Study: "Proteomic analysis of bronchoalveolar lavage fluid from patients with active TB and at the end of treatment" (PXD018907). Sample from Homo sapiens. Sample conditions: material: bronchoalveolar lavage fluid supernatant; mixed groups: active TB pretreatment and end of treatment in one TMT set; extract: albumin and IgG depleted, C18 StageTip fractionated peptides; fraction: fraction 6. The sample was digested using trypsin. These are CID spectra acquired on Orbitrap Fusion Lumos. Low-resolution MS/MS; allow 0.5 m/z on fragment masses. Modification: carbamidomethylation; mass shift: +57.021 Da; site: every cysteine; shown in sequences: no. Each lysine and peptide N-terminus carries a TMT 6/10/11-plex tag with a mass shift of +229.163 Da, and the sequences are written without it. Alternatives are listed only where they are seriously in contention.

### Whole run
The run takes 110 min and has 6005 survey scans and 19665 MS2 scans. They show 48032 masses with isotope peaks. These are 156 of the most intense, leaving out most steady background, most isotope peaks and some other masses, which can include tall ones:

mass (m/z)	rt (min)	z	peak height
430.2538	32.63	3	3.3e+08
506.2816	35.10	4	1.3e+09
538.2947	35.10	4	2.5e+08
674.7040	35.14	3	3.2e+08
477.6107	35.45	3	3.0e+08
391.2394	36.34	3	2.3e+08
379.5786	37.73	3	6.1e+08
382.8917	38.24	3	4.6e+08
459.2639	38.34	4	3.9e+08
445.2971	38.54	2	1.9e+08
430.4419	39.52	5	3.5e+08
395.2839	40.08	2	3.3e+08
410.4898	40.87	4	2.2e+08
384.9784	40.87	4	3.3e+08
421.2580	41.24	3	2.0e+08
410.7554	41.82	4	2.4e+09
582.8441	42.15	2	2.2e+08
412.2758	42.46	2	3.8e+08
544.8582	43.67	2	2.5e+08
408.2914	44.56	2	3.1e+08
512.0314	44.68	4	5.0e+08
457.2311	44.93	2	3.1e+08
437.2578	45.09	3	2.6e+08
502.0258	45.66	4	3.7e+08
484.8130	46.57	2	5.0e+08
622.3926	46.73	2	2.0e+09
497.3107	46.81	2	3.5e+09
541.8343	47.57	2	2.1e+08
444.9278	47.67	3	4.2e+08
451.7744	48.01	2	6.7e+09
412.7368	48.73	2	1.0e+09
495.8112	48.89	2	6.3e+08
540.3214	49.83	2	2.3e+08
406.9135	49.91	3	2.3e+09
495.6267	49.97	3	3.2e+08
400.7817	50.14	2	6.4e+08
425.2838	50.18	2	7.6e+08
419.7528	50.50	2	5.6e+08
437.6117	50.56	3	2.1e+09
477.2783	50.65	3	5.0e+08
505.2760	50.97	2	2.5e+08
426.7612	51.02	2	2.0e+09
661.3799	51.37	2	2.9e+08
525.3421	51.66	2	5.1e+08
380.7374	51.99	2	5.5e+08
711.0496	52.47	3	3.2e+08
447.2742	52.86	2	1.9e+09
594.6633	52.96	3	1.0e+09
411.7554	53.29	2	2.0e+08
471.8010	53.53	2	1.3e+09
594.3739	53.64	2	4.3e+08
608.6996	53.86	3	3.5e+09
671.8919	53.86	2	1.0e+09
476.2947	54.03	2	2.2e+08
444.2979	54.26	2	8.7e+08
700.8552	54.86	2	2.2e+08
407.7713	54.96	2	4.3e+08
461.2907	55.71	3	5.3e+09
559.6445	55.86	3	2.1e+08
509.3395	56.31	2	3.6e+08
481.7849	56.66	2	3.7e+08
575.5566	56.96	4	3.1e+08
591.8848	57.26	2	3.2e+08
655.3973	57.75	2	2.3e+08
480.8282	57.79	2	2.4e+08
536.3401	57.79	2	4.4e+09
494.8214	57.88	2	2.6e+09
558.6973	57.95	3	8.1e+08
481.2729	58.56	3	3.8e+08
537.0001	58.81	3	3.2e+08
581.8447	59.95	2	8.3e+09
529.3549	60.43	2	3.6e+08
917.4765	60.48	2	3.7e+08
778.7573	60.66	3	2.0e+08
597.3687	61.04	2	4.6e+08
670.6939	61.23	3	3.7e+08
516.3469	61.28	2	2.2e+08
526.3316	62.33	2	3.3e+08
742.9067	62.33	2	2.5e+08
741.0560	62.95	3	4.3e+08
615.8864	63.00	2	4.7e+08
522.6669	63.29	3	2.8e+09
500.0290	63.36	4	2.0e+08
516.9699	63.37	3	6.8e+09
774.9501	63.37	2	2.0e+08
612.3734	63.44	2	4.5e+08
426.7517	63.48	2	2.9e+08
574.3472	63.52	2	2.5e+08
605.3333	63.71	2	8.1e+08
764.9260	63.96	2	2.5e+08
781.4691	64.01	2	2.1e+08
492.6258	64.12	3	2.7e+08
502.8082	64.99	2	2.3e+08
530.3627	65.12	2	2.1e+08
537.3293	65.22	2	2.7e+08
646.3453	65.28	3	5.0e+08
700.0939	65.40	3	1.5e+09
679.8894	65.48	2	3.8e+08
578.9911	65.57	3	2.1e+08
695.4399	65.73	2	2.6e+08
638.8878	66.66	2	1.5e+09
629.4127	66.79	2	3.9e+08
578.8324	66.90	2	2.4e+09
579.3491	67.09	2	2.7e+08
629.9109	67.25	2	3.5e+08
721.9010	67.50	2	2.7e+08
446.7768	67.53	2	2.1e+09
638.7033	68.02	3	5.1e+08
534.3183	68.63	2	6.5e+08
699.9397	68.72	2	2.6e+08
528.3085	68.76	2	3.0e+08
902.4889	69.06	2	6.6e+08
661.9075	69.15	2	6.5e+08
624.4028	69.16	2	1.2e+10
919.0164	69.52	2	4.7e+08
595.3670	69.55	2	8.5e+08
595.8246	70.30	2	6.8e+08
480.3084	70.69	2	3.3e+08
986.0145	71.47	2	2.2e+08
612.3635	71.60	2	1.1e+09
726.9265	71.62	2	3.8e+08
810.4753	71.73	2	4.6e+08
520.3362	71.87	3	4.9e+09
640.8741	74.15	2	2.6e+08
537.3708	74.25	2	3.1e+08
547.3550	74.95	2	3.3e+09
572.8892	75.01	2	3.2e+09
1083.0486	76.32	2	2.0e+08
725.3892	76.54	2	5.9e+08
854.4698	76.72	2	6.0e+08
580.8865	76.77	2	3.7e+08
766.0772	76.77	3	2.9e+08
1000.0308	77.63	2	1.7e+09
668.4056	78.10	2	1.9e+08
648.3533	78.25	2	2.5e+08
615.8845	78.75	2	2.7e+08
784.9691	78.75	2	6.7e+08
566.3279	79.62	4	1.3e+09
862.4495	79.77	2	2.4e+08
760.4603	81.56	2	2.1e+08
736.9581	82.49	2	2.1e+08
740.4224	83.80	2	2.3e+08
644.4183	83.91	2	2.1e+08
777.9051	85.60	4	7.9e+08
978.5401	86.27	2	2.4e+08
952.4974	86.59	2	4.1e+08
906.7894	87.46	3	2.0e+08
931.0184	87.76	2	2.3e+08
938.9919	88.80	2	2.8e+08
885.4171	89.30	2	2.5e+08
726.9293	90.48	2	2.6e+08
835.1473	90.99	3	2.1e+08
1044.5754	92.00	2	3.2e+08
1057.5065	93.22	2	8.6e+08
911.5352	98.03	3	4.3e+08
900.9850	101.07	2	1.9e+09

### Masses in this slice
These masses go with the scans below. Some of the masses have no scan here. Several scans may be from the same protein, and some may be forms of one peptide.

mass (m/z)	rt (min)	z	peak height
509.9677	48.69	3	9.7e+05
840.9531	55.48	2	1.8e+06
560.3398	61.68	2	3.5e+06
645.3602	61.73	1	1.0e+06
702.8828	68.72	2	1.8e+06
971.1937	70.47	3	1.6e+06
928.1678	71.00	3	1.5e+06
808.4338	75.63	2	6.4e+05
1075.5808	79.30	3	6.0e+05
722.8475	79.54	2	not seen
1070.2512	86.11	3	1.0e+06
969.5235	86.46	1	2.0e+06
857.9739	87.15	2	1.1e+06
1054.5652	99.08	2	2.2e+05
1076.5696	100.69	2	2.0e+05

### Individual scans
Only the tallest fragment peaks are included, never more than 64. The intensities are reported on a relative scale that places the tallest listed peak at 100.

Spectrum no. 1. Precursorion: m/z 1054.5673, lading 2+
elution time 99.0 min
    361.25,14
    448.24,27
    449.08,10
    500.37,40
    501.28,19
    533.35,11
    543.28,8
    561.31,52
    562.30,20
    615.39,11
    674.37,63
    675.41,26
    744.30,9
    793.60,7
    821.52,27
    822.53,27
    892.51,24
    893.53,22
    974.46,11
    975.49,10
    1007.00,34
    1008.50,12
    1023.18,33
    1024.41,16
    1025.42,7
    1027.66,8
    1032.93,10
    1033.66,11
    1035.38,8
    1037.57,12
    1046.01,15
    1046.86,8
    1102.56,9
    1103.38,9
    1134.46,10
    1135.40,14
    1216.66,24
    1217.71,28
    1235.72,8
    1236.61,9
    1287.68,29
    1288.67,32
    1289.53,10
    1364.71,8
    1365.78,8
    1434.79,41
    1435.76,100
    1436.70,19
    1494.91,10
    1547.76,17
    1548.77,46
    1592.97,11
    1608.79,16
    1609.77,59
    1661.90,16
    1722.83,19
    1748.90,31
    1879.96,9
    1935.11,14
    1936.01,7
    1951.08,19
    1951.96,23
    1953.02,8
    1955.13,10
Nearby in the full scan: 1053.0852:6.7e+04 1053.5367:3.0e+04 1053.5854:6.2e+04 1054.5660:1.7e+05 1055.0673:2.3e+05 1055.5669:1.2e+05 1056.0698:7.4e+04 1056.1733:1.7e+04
Ion assignments: y4 (500.37), y5 (615.39), y6 (744.30), y8 (974.46), y9 (1102.56), y10 (1216.66), y11 (1287.68), y12 (1434.79), y13 (1547.76), b1 (361.25), b2 (448.24), b3 (561.31), b4 (674.37), b5 (821.52), b6 (892.51), b9 (1235.72), b10 (1364.71), b12 (1608.79), b3-H2O (543.28), b9-H2O (1217.71), a3 (533.35), a5 (793.60), b2 13C (449.08), b3 13C (562.30), b4 13C (675.41), b10 13C (1365.78)
Sequence: MSLIFANQTEEDILVR
ID confidence: high, 99%
Other contenders: none close

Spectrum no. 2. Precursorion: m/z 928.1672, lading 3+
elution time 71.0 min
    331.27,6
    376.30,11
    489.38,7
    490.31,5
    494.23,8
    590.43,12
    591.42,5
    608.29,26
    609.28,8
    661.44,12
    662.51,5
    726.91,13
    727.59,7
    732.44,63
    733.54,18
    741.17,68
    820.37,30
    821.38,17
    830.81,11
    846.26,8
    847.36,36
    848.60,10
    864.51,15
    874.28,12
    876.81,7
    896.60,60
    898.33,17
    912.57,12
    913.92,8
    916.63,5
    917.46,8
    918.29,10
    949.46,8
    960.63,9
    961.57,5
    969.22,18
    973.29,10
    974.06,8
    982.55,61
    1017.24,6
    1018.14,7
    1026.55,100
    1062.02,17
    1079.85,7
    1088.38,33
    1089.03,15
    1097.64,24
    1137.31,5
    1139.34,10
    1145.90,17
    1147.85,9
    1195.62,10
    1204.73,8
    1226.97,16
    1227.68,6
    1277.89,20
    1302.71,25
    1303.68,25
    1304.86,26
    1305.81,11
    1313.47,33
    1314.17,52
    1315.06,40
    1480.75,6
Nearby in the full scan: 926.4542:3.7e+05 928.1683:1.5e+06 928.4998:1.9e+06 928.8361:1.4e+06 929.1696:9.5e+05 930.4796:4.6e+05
Ion assignments: y1 (376.30), y2 (489.38), y3 (590.43), y4 (661.44), y5 (732.44), y6 (847.36), y7 (960.63), y10 (1302.71), y11++ (830.81), y12++ (874.28), y13++ (917.46), y16++ (1088.38), y18++ (1226.97), b2 (494.23), b3 (608.29), b5 (820.37), b6 (949.46), b9 (1480.75), b9++ (741.17), b15++ (1062.02), b17++ (1147.85), y3 13C (591.42), b3 13C (609.28), y4 13C (662.51), y5 13C (733.54), b5 13C (821.38), y7 13C (961.57), y10 13C (1303.68)
Sequence: TYNPDESSKPNMIDAATLK
ID confidence: high, 99%
Other contenders: none close

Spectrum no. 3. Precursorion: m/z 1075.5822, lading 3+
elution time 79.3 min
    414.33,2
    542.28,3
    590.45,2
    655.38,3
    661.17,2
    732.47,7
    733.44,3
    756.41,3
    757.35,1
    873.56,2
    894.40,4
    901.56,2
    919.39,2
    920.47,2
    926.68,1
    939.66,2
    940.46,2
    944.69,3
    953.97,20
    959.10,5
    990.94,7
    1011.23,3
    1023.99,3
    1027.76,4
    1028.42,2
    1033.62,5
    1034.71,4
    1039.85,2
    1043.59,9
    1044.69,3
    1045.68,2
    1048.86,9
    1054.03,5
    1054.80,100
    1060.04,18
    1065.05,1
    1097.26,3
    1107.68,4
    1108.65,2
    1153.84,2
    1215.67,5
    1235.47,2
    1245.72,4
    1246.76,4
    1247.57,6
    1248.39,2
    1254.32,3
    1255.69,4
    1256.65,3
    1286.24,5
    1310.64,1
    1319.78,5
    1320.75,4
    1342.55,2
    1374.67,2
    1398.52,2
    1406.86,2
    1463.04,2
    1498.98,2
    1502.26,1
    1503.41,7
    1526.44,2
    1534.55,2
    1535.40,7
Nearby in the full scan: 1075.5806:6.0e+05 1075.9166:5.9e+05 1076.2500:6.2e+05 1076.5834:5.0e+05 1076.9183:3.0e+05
Ion assignments: y3 (590.45), y5 (732.47), y8 (1107.68), y10 (1319.78), y17++ (1153.84), y18++ (1235.47), b2 (414.33), b3 (542.28), b4 (655.38), b5 (756.41), b7 (1033.62), b9 (1245.72), b10 (1374.67), b13++ (953.97), b15++ (1060.04), b13-H2O++ (944.69), y5 13C (733.44), b5 13C (757.35), y8 13C (1108.65), y10 13C (1320.75)
Sequence: AIQLTYNPDESSKPN(deam)M(ox)IDAATLK
ID confidence: fairly high, 95%
Other contenders: none close

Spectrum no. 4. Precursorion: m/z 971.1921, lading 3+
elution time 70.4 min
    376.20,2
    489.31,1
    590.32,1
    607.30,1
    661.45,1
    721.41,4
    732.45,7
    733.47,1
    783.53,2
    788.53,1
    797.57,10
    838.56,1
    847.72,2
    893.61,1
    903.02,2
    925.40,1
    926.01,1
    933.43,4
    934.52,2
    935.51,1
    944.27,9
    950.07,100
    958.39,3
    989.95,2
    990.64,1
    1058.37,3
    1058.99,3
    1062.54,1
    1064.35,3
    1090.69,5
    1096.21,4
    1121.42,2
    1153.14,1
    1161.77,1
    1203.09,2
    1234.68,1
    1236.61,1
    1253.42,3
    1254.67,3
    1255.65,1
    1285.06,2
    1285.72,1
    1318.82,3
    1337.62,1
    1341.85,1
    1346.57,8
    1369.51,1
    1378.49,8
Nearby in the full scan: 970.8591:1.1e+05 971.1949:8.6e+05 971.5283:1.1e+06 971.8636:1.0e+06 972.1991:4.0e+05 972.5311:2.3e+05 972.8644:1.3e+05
Ion assignments: y5 (732.45), y6 (847.72), y10 (1318.82), y16++ (1096.21), b4 (721.41), b6 (933.43), b10++ (797.57), y5 13C (733.47), b6 13C (934.52)
Sequence: LTYNPDESSKPNM(ox)IDAATLK
ID confidence: high, 98%
Other contenders: none close

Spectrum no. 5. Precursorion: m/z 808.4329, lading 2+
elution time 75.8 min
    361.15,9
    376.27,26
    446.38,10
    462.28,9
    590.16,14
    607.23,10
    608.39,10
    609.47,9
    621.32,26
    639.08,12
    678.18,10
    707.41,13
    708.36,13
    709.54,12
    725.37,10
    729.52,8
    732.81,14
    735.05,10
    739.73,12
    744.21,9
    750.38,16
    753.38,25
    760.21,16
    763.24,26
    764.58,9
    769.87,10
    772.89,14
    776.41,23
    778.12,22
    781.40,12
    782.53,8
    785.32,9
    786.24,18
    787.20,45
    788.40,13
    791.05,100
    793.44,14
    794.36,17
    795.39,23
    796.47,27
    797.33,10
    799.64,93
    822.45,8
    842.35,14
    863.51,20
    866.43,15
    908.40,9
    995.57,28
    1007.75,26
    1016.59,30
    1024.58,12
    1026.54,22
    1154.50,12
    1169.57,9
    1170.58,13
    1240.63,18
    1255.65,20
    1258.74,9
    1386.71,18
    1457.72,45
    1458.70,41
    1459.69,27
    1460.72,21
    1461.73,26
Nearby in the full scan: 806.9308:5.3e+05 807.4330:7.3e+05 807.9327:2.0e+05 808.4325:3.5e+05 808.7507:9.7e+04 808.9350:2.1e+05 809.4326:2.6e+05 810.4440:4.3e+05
Ion assignments: y1 (376.27), y3 (621.32), y4 (750.38), y5 (863.51), y6 (1026.54), y7 (1154.50), y8 (1255.65), b1 (361.15), b2 (462.28), b4 (753.38), b5 (866.43), b6 (995.57), b8 (1240.63), a4 (725.37), precursor-H2O++ (799.64)
Sequence: MTQYLENMK
ID confidence: high, 99%
Other contenders: none close

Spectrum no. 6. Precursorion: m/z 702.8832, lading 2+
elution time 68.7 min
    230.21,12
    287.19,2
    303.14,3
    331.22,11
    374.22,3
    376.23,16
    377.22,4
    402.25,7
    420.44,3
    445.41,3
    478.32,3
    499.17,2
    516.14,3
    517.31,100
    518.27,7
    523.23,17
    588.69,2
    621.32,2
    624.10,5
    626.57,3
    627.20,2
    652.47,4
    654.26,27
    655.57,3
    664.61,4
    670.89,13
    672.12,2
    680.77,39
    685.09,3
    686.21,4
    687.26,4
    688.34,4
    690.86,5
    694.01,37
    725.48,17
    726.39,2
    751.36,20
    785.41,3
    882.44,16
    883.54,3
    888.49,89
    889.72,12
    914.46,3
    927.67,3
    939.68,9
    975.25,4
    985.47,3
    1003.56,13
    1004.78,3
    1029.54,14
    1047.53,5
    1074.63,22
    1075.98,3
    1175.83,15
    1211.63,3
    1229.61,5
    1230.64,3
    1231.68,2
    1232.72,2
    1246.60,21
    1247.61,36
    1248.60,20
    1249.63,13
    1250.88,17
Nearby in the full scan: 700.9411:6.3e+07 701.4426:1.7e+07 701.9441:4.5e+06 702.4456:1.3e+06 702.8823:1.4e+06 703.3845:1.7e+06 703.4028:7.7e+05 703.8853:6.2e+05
Ion assignments: y1 (376.23), y2 (523.23), y3 (654.26), y4 (725.48), y5 (888.49), y6 (1003.56), y7 (1074.63), b1 (331.22), b2 (402.25), b3 (517.31), b5 (751.36), b6 (882.44), b7 (1029.54), y6-H2O (985.47), a1 (303.14), a2 (374.22), precursor-H2O++ (694.01), y1 13C (377.22), b3 13C (518.27), y4 13C (726.39), b6 13C (883.54)
Sequence: TADYAMFK
ID confidence: high, 99%
Other contenders: none close

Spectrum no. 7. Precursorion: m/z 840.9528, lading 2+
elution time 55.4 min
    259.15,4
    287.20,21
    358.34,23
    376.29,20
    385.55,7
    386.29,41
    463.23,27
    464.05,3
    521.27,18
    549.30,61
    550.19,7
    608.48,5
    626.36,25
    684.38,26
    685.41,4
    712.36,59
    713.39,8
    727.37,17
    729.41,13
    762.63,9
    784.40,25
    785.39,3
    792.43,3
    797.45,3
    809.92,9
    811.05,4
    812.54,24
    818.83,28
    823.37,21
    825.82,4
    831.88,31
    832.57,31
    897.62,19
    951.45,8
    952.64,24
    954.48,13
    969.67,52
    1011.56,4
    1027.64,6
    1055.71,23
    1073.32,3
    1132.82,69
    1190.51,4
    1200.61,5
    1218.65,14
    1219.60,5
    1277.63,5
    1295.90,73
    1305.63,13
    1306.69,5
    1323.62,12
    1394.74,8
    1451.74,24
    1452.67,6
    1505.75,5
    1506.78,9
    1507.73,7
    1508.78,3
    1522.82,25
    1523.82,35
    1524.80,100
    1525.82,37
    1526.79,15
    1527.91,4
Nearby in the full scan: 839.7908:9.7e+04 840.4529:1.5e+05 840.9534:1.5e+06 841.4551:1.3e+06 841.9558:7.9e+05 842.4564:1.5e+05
Ion assignments: y1 (376.29), y2 (463.23), y3 (626.36), y4 (727.37), y5 (784.40), y7 (969.67), y8 (1132.82), y9 (1295.90), y10 (1394.74), b1 (287.20), b2 (386.29), b3 (549.30), b4 (712.36), b6 (897.62), b7 (954.48), b9 (1218.65), b10 (1305.63), y3-H2O (608.48), y7-H2O (951.45), b9-H2O (1200.61), a1 (259.15), a3 (521.27), a4 (684.38), a8 (1027.64), a2 or y1-H2O (358.34), b5-NH3 or y6-H2O (823.37), precursor-H2O++ (831.88), y2 13C (464.05), b3 13C (550.19), b4 13C (713.39), y5 13C (785.39), b9 13C (1219.60), b10 13C (1306.69)
Sequence: GVYYQGGTYSK
ID confidence: high, 99%
Other contenders: none close

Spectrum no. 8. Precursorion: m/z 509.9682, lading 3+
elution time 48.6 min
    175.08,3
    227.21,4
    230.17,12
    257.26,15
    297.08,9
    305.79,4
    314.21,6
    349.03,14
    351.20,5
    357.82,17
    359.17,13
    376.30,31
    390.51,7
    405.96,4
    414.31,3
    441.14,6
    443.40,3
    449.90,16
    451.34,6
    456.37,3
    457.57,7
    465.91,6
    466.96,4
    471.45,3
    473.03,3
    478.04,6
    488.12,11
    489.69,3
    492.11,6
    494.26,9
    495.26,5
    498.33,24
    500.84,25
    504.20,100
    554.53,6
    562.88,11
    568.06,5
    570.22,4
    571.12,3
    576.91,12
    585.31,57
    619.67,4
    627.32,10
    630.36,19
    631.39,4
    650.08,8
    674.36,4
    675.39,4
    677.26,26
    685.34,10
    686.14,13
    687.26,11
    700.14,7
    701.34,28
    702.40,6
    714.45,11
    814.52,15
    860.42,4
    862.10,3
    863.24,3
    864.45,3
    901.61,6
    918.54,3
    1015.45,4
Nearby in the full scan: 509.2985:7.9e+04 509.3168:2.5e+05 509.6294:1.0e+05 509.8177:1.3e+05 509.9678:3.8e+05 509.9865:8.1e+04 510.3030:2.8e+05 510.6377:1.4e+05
Ion assignments: y1 (376.30), y2++ (257.26), y3 (627.32), y3++ (314.21), y4 (714.45), y4++ (357.82), y5++ (414.31), y6++ (449.90), b4 (630.36), b5 (701.34), b5++ (351.20), b6 (814.52), b7 (901.61), b7++ (451.34), b8 (1015.45), b9++ (576.91), y1-NH3 (359.17), precursor-H2O+++ (504.20), b4 13C (631.39), b5 13C (702.40)
Sequence: TGLEAISNHK
ID confidence: high, 99%
Other contenders: none close

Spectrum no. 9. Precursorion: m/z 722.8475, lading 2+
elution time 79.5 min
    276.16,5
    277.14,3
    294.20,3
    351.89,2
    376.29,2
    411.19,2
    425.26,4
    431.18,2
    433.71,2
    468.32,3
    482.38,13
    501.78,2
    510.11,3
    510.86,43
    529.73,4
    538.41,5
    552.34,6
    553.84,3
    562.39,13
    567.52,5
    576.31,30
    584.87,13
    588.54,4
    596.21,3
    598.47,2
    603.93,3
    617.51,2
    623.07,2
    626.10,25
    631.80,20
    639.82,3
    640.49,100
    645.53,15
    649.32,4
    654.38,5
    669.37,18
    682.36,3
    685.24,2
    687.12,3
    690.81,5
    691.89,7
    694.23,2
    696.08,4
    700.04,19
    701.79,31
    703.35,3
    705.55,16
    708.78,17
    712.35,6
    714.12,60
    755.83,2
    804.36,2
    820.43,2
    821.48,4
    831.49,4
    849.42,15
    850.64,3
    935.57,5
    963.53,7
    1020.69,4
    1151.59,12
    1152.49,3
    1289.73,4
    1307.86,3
Ion assignments: y2 (294.20), y3 (425.26), y4 (482.38), y5 (596.21), y7 (820.43), b4 (712.35), b5 (849.42), b6 (963.53), b7 (1020.69), b7++ (510.86), b8 (1151.59), b8++ (576.31), b9++ (640.49), y2-H2O (276.16), b5-H2O (831.49), a5 (821.48), a6 (935.57), precursor-H2O++ (714.12), b8 13C (1152.49)
Sequence: FFTSHNGMQF
ID confidence: high, 99%
Other contenders: none close

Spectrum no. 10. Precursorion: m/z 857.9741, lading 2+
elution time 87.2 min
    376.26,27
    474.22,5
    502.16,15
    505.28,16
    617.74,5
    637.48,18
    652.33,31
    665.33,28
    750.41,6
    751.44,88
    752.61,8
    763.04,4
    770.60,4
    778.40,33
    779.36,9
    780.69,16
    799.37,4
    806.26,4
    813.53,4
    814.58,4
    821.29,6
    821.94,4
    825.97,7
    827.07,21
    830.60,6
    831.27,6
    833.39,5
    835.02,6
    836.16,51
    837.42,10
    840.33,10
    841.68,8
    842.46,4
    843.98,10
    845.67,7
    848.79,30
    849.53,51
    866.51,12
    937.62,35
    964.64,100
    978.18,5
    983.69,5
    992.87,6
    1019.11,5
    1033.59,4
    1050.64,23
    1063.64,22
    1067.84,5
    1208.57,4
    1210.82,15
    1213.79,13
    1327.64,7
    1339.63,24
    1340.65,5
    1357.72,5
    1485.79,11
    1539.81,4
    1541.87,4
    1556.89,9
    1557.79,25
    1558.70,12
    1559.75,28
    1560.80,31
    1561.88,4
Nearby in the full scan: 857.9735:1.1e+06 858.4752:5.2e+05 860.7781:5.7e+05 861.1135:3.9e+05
Ion assignments: y1 (376.26), y2 (505.28), y3 (652.33), y4 (751.44), y5 (866.51), y6 (937.62), y7 (1050.64), y8 (1213.79), y9 (1327.64), b3 (502.16), b4 (665.33), b5 (778.40), b7 (964.64), b8 (1063.64), b9 (1210.82), b10 (1339.63), y7-NH3 (1033.59), a3 (474.22), a4 (637.48), a5 (750.41), precursor-H2O++ (848.79), y4 13C (752.61), b5 13C (779.36), b10 13C (1340.65)
Sequence: GTNYLADVFEK
ID confidence: high, 99%
Other contenders: none close

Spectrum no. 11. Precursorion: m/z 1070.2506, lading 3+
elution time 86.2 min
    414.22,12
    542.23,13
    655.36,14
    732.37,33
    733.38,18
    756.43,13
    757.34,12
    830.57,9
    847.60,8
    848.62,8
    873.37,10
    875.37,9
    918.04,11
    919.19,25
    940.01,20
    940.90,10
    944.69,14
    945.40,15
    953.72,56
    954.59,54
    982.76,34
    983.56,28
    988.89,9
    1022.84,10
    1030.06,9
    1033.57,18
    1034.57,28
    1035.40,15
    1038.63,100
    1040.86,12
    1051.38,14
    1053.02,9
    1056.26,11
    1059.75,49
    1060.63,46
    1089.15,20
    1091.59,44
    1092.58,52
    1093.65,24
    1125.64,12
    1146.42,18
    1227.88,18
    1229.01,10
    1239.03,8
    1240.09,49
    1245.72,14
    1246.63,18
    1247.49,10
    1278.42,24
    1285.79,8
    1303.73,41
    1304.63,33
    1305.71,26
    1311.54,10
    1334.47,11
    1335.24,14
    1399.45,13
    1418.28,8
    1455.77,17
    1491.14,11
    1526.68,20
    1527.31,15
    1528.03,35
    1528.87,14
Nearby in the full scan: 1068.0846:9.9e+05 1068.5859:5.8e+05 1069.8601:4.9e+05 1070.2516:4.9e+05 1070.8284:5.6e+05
Against scan 3, this peptide measures about 15.99 Da lighter. Recurring here: that scan's b3, b4, b5, b7, b9, b13++, b15++ and y5. Moved by the same mass: that scan's y8 to 1091.59, y10 to 1303.73.
Ion assignments: y5 (732.37), y6 (847.60), y8 (1091.59), y10 (1303.73), y13++ (918.04), y14++ (982.76), y20++ (1334.47), b2 (414.22), b3 (542.23), b4 (655.36), b5 (756.43), b7 (1033.57), b9 (1245.72), b13++ (953.72), b15++ (1059.75), b18++ (1239.03), b13-H2O++ (944.69), y5 13C (733.38), y10 13C (1304.63)
Sequence: AIQLTYNPDESSKPN(deam)MIDAATLK
ID confidence: high, 98%
Other contenders: none close

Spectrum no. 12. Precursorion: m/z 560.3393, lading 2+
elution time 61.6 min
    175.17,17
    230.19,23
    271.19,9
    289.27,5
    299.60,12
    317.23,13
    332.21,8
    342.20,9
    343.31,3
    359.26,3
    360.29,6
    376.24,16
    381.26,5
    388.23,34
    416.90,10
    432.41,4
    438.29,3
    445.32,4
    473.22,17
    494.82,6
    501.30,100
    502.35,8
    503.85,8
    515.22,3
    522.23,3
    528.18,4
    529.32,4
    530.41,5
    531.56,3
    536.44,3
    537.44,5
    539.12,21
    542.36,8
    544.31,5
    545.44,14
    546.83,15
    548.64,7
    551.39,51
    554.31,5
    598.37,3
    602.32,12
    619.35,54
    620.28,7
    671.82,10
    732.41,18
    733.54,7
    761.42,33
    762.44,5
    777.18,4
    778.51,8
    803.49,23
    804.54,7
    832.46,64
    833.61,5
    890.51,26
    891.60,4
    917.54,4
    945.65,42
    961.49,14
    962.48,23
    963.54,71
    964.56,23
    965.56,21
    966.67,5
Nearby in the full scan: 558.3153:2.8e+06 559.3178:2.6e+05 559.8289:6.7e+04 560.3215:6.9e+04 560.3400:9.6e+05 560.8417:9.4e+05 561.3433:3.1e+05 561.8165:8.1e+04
Ion assignments: y1 (175.17), y3 (359.26), y4 (522.23), y5 (619.35), y6 (732.41), y7 (803.49), b1 (317.23), b2 (388.23), b3 (501.30), b4 (598.37), b5 (761.42), b6 (832.46), b7 (945.65), y2-NH3 (271.19), y3-NH3 (342.20), y5-NH3 (602.32), a1 (289.27), a2 (360.29), a3 (473.22), a7 (917.54), precursor-H2O++ (551.39), b3 13C (502.35), y5 13C (620.28), y6 13C (733.54), b5 13C (762.44), b6 13C (833.61)
Sequence: SAIPYALR
ID confidence: high, 99%
Other contenders: none close

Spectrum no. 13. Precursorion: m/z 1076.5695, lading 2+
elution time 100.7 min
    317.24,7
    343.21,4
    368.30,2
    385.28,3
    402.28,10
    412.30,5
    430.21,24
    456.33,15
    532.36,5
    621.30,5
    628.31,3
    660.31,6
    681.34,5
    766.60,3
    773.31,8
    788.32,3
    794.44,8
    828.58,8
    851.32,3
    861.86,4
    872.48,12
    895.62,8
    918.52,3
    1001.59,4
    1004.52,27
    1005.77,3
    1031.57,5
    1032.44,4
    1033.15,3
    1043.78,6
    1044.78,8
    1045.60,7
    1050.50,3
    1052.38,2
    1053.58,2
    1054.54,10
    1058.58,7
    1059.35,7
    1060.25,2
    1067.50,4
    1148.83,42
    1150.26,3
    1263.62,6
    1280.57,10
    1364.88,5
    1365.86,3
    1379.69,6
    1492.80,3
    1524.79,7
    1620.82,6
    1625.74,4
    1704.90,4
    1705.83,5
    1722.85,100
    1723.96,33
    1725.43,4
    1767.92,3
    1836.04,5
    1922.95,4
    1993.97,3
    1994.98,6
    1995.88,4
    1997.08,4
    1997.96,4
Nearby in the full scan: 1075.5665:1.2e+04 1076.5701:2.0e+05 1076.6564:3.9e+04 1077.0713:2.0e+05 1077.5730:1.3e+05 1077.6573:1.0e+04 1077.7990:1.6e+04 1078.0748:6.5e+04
Ion assignments: y3 (385.28), y4 (532.36), y5 (660.31), y6 (773.31), y7 (872.48), y8 (1001.59), y9 (1148.83), y10 (1263.62), y12 (1524.79), y13 (1625.74), y14 (1722.85), y14++ (861.86), y15 (1836.04), y15++ (918.52), b1 (317.24), b2 (430.21), b4 (628.31), b5 (788.32), b7 (1004.52), b9 (1280.57), b10 (1379.69), b11 (1492.80), b12 (1620.82), b13 (1767.92), y3-NH3 (368.30), y14-H2O (1704.90), y14-NH3 (1705.83), b2-H2O (412.30), a2 (402.28), precursor-H2O++ (1067.50), y14 13C (1723.96)
Sequence: SIPTCTDFEVIQFPLR
ID confidence: high, 99%
Other contenders: none close

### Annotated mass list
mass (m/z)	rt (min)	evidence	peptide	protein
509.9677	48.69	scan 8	TGLEAISNHK	SPARCL1
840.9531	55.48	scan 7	GVYYQGGTYSK	FGG
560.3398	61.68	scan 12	SAIPYALR	FGG
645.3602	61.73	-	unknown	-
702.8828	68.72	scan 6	TADYAMFK	FGG
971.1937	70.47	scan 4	LTYNPDESSKPNM(ox)IDAATLK	FGG
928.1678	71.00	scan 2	TYNPDESSKPNMIDAATLK	FGG
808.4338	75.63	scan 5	MTQYLENMK	CYB5R2
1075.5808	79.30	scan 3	AIQLTYNPDESSKPN(deam)M(ox)IDAATLK	FGG
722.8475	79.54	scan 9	FFTSHNGMQF	FGG
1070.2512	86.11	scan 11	AIQLTYNPDESSKPN(deam)MIDAATLK	FGG
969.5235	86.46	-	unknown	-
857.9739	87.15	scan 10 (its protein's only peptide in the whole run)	GTNYLADVFEK	S100A7 (rests on one peptide)
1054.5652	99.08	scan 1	MSLIFANQTEEDILVR	CYB5R2
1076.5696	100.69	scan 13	SIPTCTDFEVIQFPLR	SPARCL1

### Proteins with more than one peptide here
- Scans 1 and 5: 2 peptides of NADH-cytochrome b5 reductase 2 (CYB5R2, Q6BCY4). These scans cover residues 102-110 and 179-194 of its 276 residues.
- Scans 2, 3, 4, 6, 7, 9, 11 and 12: 7 peptides of Fibrinogen gamma chain (FGG, P02679). These scans cover residues 89-111, 266-273, 285-292, 329-338 and 372-382 of its 453 residues.
- Scans 8 and 13: 2 peptides of SPARC-like protein 1 (SPARCL1, Q14515). These scans cover residues 300-309 and 511-526 of its 664 residues.